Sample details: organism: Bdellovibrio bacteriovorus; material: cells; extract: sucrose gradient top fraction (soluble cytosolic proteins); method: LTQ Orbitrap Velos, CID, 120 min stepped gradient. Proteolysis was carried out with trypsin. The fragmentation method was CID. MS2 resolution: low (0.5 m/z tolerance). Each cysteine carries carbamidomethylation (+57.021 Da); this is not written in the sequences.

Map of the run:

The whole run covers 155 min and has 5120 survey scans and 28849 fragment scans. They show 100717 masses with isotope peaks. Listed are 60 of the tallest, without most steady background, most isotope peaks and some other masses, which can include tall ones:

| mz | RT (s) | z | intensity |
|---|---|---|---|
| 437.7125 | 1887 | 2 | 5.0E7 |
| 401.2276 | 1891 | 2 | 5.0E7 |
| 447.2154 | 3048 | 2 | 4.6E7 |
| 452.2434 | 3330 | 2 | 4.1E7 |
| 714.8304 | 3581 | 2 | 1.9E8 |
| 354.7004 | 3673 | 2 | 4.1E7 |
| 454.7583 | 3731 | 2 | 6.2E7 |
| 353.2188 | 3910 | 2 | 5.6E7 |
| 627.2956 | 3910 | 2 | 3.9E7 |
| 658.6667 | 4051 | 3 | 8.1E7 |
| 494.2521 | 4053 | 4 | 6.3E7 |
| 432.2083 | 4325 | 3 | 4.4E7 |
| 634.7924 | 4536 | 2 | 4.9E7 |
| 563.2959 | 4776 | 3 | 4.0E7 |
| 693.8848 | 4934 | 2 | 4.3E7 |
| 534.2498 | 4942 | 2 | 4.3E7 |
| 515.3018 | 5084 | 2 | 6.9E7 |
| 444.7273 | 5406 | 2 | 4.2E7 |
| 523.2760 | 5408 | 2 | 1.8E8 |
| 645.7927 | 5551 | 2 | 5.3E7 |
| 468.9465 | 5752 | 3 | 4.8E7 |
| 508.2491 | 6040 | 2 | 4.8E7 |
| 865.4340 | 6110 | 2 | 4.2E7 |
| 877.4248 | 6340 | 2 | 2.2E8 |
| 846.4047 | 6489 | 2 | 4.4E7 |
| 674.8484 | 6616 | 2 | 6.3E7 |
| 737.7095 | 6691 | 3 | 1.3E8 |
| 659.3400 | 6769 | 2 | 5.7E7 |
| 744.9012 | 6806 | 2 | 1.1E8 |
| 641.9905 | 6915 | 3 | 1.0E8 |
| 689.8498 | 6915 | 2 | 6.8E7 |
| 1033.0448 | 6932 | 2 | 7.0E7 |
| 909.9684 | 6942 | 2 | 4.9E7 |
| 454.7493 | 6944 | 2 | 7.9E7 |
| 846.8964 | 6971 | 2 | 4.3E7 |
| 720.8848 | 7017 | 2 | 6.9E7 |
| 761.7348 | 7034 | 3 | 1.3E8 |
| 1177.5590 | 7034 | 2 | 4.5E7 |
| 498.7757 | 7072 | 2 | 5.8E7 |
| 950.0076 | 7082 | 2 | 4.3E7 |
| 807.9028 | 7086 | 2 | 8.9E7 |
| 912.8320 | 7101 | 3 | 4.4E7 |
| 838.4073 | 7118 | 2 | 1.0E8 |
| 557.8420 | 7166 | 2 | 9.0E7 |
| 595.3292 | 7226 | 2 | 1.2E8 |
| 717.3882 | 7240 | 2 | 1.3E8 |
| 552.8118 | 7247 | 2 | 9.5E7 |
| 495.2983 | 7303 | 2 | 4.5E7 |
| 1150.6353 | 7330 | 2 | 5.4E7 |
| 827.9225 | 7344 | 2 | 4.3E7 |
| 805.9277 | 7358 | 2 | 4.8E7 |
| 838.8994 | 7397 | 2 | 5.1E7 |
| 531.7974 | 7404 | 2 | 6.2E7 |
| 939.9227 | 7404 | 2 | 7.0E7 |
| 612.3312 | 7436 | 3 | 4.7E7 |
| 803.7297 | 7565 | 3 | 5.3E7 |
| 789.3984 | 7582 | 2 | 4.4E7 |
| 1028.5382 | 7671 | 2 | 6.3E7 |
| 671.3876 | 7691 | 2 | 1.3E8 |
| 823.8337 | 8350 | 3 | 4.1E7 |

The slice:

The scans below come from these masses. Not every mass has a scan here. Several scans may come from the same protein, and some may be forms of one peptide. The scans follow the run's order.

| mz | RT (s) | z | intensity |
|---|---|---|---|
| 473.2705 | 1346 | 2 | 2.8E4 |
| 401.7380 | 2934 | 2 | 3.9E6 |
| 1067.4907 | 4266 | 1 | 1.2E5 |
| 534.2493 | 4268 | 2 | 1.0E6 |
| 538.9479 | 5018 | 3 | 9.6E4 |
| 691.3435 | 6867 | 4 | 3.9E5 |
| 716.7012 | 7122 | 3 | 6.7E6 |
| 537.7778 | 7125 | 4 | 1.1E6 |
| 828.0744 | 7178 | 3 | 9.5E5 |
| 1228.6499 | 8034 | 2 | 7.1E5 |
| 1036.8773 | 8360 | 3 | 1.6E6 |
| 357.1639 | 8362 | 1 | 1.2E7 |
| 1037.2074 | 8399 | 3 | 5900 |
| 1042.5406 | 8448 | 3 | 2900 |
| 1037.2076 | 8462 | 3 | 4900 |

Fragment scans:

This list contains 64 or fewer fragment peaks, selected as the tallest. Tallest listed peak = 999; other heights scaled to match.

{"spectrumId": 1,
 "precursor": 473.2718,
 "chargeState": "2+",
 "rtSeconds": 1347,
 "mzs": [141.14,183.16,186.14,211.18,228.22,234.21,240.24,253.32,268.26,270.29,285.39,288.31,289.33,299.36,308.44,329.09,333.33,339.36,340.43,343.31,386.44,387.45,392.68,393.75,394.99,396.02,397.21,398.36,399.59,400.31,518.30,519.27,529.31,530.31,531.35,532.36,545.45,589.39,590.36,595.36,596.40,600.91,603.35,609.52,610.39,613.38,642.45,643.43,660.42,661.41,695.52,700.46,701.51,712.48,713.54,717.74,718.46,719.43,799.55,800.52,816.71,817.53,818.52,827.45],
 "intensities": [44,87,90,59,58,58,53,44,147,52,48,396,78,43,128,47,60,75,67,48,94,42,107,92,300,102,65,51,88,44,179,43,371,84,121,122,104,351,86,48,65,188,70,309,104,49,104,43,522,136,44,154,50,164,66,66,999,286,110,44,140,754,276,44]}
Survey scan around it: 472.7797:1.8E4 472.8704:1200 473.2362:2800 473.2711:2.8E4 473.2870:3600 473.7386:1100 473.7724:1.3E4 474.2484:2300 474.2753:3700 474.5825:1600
Peptide: KVEAGQVSK - very strong
Annotated peaks: 234.21 (y2), 333.33 (y3), 518.30 (y5), 589.39 (y6), 718.46 (y7), 817.53 (y8), 228.22 (b2), 613.38 (b6), 712.48 (b7), 799.55 (b8), 700.46 (y7-H2O), 211.18 (b2-NH3), 339.36 (b3-H2O), 595.36 (b6-H2O), 596.40 (b6-NH3), 695.52 (b7-NH3), 519.27 (y5 isotope), 590.36 (y6 isotope), 713.54 (b7 isotope), 719.43 (y7 isotope), 818.52 (y8 isotope)

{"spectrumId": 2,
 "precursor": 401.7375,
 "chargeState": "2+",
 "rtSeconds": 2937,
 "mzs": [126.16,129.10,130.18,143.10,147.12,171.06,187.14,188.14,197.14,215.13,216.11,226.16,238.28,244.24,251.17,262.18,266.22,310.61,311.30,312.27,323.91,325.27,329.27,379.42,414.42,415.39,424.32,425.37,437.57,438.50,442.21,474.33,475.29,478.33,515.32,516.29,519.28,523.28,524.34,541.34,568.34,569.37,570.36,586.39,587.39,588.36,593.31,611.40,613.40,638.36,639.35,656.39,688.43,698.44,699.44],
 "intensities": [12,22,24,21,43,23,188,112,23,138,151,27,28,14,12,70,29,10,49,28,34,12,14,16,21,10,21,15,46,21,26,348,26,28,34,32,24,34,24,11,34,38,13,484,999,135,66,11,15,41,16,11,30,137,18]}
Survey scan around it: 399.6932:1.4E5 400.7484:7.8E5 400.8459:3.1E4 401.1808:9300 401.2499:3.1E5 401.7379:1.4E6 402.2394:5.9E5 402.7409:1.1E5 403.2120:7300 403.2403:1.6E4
Peptide: NTLLVDK - very strong
Annotated peaks: 147.12 (y1), 262.18 (y2), 474.33 (y4), 587.39 (y5), 688.43 (y6), 216.11 (b2), 442.21 (b4), 541.34 (b5), 656.39 (b6), 129.10 (y1-H2O), 130.18 (y1-NH3), 569.37 (y5-H2O), 311.30 (b3-H2O), 424.32 (b4-H2O), 523.28 (b5-H2O), 638.36 (b6-H2O), 475.29 (y4 isotope), 588.36 (y5 isotope)

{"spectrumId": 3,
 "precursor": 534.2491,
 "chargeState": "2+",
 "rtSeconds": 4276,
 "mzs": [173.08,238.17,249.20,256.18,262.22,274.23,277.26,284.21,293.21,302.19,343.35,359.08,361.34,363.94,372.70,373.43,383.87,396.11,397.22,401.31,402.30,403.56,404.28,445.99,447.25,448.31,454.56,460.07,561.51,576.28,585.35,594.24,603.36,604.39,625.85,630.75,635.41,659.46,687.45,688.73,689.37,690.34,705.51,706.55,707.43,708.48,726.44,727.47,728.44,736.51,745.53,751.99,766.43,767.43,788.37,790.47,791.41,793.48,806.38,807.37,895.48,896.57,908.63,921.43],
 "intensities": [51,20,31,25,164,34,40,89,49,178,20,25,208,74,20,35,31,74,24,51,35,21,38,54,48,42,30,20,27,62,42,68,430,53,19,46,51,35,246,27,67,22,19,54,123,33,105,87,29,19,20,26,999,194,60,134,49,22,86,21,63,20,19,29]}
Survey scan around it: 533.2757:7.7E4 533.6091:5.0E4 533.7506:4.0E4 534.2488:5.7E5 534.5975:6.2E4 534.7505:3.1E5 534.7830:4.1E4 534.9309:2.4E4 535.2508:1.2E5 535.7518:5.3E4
Peptide: DGEYEIVDK - very strong
Annotated peaks: 262.22 (y2), 361.34 (y3), 603.36 (y5), 766.43 (y6), 895.48 (y7), 173.08 (b2), 302.19 (b3), 594.24 (b5), 707.43 (b6), 806.38 (b7), 921.43 (b8), 585.35 (y5-H2O), 284.21 (b3-H2O), 447.25 (b4-H2O), 576.28 (b5-H2O), 689.37 (b6-H2O), 788.37 (b7-H2O), 274.23 (a3), 604.39 (y5 isotope), 690.34 (b6-H2O isotope), 708.48 (b6 isotope), 767.43 (y6 isotope), 807.37 (b7 isotope), 896.57 (y7 isotope)

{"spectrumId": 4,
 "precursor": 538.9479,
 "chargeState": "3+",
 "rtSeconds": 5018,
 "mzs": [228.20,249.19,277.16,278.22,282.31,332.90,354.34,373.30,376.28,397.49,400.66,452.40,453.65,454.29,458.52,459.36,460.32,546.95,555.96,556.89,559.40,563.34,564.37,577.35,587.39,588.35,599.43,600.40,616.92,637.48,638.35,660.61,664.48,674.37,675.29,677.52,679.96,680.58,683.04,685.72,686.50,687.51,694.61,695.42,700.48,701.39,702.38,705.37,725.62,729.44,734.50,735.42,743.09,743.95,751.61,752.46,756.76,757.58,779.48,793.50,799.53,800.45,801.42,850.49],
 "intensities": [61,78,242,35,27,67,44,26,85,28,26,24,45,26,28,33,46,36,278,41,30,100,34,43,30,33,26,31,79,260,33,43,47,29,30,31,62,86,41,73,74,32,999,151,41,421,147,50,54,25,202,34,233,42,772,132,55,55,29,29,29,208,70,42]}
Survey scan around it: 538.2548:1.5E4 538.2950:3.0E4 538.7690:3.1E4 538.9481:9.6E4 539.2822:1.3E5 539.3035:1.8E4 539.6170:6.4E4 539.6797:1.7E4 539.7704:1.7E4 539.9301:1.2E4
Peptide: INNYGFIETPYRK - very strong
Annotated peaks: 563.34 (y4), 664.48 (y5), 793.50 (y6), 555.96 (y9++), 637.48 (y10++), 694.61 (y11++), 751.61 (y12++), 228.20 (b2), 564.37 (y4 isotope)

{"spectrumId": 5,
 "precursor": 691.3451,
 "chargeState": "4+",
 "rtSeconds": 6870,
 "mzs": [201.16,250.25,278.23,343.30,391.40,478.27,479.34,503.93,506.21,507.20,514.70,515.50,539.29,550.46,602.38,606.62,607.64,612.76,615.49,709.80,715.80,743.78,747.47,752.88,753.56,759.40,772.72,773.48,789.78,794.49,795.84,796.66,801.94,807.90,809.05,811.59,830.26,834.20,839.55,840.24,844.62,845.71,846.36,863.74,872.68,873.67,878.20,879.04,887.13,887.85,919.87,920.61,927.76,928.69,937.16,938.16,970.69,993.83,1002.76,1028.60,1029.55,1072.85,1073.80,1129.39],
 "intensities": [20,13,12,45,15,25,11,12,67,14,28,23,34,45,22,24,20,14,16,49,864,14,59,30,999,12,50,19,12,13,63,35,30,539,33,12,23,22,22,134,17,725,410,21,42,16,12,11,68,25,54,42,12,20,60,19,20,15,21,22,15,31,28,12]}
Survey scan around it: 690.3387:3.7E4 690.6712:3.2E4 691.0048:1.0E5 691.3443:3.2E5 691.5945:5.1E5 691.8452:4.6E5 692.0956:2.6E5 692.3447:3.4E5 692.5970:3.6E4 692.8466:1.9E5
Peptide: DINYLSALEEAGHHIAPAARDEAGNK - very strong
Annotated peaks: 1028.60 (y10), 550.46 (y11++), 807.90 (y16++), 937.16 (y18++), 715.80 (y21+++), 845.71 (y24+++), 343.30 (b3), 506.21 (b4), 602.38 (b5-NH3), 201.16 (a2), 507.20 (b4 isotope), 1029.55 (y10 isotope)

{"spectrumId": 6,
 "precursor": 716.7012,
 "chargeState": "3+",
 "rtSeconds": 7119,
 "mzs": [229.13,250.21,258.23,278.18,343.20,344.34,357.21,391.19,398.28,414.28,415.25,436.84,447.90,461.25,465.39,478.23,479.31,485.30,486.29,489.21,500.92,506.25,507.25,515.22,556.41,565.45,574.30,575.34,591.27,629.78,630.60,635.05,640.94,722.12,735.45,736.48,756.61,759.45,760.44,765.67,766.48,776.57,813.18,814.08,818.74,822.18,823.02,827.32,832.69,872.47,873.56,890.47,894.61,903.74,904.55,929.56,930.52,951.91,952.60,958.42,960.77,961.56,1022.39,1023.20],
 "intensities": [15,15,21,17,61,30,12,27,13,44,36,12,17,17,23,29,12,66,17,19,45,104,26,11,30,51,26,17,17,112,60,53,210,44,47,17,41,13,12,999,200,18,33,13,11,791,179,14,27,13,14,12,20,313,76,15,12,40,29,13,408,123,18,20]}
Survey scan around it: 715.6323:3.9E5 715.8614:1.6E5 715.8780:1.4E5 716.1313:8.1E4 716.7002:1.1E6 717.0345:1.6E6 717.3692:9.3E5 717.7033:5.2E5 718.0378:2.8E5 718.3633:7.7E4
Against scan 5, this peptide measures about 614.27 Da lighter. Recurring here: that scan's b3 and b4. Shifted by that mass, divided by the ion's charge: scan 5's y10 to 414.28 (y4 here), y16++ to 500.92 (y10++ here), y24+++ to 640.94 (y18+++ here).
Peptide: DINYLSALEEAGHHIAPAAR - very strong
Annotated peaks: 414.28 (y4), 485.30 (y5), 735.45 (y7), 465.39 (y9++), 500.92 (y10++), 565.45 (y11++), 722.12 (y14++), 765.67 (y15++), 822.18 (y16++), 903.74 (y17++), 960.77 (y18++), 640.94 (y18+++), 343.20 (b3), 506.25 (b4), 556.41 (y11-H2O++), 894.61 (y17-H2O++), 478.23 (a4), 629.78 (y12++ or b12-H2O++), 486.29 (y5 isotope), 507.25 (b4 isotope), 736.48 (y7 isotope)

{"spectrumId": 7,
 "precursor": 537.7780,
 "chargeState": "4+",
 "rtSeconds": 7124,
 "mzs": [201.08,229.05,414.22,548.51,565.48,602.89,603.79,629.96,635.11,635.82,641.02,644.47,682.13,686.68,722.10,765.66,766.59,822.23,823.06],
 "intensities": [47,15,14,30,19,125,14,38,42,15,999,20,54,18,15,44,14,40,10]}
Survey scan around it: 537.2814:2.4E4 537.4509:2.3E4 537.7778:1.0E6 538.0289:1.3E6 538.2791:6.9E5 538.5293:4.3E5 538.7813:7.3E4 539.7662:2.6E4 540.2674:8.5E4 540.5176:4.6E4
The same neutral mass as scan 6, at another charge and at about the same time. The peaks in common include scan 6's y15++, y16++ and y18+++.
Peptide: DINYLSALEEAGHHIAPAAR - very strong
Annotated peaks: 765.66 (y15++), 822.23 (y16++), 548.51 (y16+++), 602.89 (y17+++), 641.02 (y18+++), 201.08 (a2)

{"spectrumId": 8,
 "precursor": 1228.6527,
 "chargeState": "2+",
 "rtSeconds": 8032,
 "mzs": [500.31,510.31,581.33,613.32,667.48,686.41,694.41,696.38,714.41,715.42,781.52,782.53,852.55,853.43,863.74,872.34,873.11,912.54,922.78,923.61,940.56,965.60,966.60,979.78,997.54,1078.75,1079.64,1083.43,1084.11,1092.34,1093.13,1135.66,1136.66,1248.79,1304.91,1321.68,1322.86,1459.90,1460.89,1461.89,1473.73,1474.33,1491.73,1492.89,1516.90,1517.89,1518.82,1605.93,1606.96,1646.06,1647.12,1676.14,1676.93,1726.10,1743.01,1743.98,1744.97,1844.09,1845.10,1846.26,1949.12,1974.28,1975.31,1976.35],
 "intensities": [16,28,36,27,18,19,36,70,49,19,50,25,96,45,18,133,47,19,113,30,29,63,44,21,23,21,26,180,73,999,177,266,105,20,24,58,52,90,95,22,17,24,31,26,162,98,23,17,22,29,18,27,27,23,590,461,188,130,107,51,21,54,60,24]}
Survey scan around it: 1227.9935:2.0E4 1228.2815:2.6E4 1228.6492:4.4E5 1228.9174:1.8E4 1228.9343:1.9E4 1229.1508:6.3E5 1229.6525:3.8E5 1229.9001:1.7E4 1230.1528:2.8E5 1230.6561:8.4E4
Peptide: ICPIETPEGPNIGLIASLATYAR - very strong
Annotated peaks: 510.31 (y4), 581.33 (y5), 694.41 (y6), 781.52 (y7), 852.55 (y8), 965.60 (y9), 1078.75 (y10), 1135.66 (y11), 1248.79 (y12), 1459.90 (y14), 1516.90 (y15), 1646.06 (y16), 1743.01 (y17), 872.34 (y17++), 1844.09 (y18), 922.78 (y18++), 1092.34 (y21++), 613.32 (b5), 714.41 (b6), 940.56 (b8), 997.54 (b9), 1321.68 (b12), 1491.73 (b14), 1726.10 (y17-NH3), 1083.43 (y21-H2O++), 696.38 (b6-H2O), 1473.73 (b14-H2O), 686.41 (a6), 912.54 (a8), 715.42 (b6 isotope), 782.53 (y7 isotope), 853.43 (y8 isotope), 966.60 (y9 isotope), 1136.66 (y11 isotope), 1322.86 (b12 isotope), 1460.89 (y14 isotope), 1492.89 (b14 isotope), 1517.89 (y15 isotope), 1647.12 (y16 isotope), 1743.98 (y17 isotope), 1845.10 (y18 isotope)

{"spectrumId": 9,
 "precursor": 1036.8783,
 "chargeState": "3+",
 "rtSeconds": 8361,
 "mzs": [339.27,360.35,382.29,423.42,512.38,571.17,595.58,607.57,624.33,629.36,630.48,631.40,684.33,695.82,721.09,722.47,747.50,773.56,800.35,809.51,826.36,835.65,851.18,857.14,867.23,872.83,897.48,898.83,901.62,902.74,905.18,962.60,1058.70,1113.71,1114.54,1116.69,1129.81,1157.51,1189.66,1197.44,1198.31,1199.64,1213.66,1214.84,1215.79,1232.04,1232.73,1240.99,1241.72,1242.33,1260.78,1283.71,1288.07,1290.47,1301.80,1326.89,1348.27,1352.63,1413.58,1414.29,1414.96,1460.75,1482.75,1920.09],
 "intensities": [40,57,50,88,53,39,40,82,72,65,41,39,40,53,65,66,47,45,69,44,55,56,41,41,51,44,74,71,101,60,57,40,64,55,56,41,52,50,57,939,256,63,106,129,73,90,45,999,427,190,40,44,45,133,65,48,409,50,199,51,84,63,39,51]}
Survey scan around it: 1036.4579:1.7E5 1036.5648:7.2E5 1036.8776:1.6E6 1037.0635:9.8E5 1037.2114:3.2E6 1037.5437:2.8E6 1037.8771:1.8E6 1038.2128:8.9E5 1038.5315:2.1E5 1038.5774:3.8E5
Peptide: VALMDVSPSQLVSIAASLIPFLEHDDANR - strong
Annotated peaks: 360.35 (y3), 1116.69 (y9), 1213.66 (y10), 607.57 (y10++), 1326.89 (y11), 1197.44 (y22++), 1240.99 (y23++), 1290.47 (y24++), 1413.58 (y26++), 629.36 (b6), 512.38 (b5-H2O), 747.50 (b15-H2O++), 1113.71 (a11), 1232.04 (y23-H2O++ or y23-NH3++)

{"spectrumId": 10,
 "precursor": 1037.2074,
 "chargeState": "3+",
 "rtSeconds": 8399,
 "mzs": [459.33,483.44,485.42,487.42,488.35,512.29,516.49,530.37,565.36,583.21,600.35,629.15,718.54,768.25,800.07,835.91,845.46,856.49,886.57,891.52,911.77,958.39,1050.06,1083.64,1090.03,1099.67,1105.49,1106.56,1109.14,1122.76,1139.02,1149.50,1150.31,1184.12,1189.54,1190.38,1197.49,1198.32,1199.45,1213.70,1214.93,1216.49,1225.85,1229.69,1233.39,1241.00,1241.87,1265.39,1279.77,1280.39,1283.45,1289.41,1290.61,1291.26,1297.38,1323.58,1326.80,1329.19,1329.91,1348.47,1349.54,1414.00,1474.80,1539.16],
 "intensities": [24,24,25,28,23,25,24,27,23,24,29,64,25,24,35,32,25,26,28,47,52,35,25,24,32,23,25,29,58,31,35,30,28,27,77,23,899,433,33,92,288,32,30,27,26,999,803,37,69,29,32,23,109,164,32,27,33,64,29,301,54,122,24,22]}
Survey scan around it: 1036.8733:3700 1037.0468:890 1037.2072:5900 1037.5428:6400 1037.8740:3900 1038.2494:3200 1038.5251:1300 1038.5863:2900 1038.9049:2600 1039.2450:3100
Compared with scan 9, the neutral mass is about 0.99 Da heavier. The peaks in common include that scan's y10, y11, y22++, y23++, y24++ and y26++.
Peptide: VALMDVSPSQ[Deamidated]LVSIAASLIPFLEHDDANR - moderate
Annotated peaks: 856.49 (y7), 1213.70 (y10), 1326.80 (y11), 1197.49 (y22++), 1241.00 (y23++), 1290.61 (y24++), 1348.47 (y25++), 1414.00 (y26++), 530.37 (b5)

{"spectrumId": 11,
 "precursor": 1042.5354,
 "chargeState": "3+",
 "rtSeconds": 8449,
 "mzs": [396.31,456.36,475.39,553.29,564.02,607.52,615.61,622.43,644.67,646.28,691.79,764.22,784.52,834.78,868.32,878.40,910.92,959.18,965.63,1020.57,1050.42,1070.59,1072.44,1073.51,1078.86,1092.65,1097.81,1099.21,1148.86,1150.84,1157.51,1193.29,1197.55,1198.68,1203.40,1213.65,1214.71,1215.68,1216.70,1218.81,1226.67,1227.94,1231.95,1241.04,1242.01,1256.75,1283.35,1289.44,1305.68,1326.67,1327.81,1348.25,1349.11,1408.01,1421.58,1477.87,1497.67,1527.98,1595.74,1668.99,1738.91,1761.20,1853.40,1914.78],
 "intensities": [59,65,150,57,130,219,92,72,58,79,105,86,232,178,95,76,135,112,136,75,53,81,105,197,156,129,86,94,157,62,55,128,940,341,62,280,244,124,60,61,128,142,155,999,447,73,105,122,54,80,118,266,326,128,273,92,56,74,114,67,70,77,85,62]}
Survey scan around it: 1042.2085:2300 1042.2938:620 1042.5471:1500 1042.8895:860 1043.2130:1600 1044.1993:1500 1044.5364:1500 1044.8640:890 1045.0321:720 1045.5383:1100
Compared with scan 9, this peptide measures about 16.97 Da heavier. Recurring here: that scan's y22++ and y23++. Moved by the same mass, divided by the ion's charge: scan 9's y26++ to 1421.58.
Peptide: VALM[Oxidation]DVSPSQLVSIAASLIPFLEHDDAN[Deamidated]R - weak; or VALM[Oxidation]DVSPSQLVSIAASLIPFLEHDDANR isolated at M+1 - very weak; or VALM[Oxidation]DVSPSQ[Deamidated]LVSIAASLIPFLEHDDANR - very weak
Annotated peaks (best match): 1327.81 (y11), 1148.86 (y21++), 1197.55 (y22++), 1241.04 (y23++), 1348.25 (y25++), 1421.58 (y26++), 1157.51 (b11), 1256.75 (b12), 1078.86 (b21++), 1326.67 (b13-NH3), 1668.99 (b17-NH3), 764.22 (b15++ or y13++)

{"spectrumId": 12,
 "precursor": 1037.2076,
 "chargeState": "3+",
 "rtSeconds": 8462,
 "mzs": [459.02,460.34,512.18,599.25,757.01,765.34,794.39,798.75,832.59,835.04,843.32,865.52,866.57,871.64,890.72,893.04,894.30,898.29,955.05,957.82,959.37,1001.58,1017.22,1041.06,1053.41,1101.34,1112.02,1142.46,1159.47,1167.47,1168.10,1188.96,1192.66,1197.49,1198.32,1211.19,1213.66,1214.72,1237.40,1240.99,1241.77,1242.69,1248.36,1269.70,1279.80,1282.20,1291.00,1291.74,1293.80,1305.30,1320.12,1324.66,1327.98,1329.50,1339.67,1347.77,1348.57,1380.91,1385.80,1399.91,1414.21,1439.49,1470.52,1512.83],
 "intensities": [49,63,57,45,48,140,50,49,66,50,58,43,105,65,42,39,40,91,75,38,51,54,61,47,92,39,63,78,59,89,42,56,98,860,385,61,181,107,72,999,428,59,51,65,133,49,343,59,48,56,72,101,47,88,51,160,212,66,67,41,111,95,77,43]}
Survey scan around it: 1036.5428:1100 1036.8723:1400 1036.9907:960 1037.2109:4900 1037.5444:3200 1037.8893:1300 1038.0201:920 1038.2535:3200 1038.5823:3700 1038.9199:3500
Relative to scan 9, this peptide measures about 0.99 Da heavier. Recurring here: scan 9's y10, y22++ and y23++.
Peptide: VALMDVSPSQ[Deamidated]LVSIAASLIPFLEHDDANR - moderate
Annotated peaks: 1213.66 (y10), 1439.49 (y12), 835.04 (y15++), 1041.06 (y19++), 1197.49 (y22++), 1240.99 (y23++), 1291.00 (y24++), 1348.57 (y25++), 1470.52 (y27++), 1142.46 (b11), 1512.83 (b15), 757.01 (b15++), 512.18 (b5-H2O), 1214.72 (y10 isotope)

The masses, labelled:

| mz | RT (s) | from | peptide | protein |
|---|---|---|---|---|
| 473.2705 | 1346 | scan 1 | KVEAGQVSK | rpoB |
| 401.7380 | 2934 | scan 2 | NTLLVDK | rpoB |
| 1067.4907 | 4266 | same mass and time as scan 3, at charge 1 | DGEYEIVDK | rpoB |
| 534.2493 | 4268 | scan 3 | DGEYEIVDK | rpoB |
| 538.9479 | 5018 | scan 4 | INNYGFIETPYRK | rpoB |
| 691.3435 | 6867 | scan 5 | DINYLSALEEAGHHIAPAARDEAGNK | rpoB |
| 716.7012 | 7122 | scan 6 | DINYLSALEEAGHHIAPAAR | rpoB |
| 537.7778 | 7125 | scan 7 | DINYLSALEEAGHHIAPAAR | rpoB |
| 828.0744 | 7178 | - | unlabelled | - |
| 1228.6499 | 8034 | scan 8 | ICPIETPEGPNIGLIASLATYAR | rpoB |
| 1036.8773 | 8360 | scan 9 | VALMDVSPSQLVSIAASLIPFLEHDDANR | rpoB |
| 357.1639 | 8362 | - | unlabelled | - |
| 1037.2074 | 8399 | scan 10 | VALMDVSPSQ[Deamidated]LVSIAASLIPFLEHDDANR (uncertain) | rpoB, if the peptide is right |
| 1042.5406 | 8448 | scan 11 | VALM[Oxidation]DVSPSQLVSIAASLIPFLEHDDAN[Deamidated]R (uncertain) | rpoB, if the peptide is right |
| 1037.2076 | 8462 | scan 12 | VALMDVSPSQ[Deamidated]LVSIAASLIPFLEHDDANR (uncertain) | rpoB, if the peptide is right |

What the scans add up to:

- Scans 1, 2, 3, 4, 5, 6, 7, 8 and 9: 8 peptides of DNA-directed RNA polymerase subunit beta (rpoB, Q6MJ09). These scans cover residues 369-375, 581-650, 662-670 and 673-701 of its 1412 residues. Scans 10, 11 and 12 may belong here too.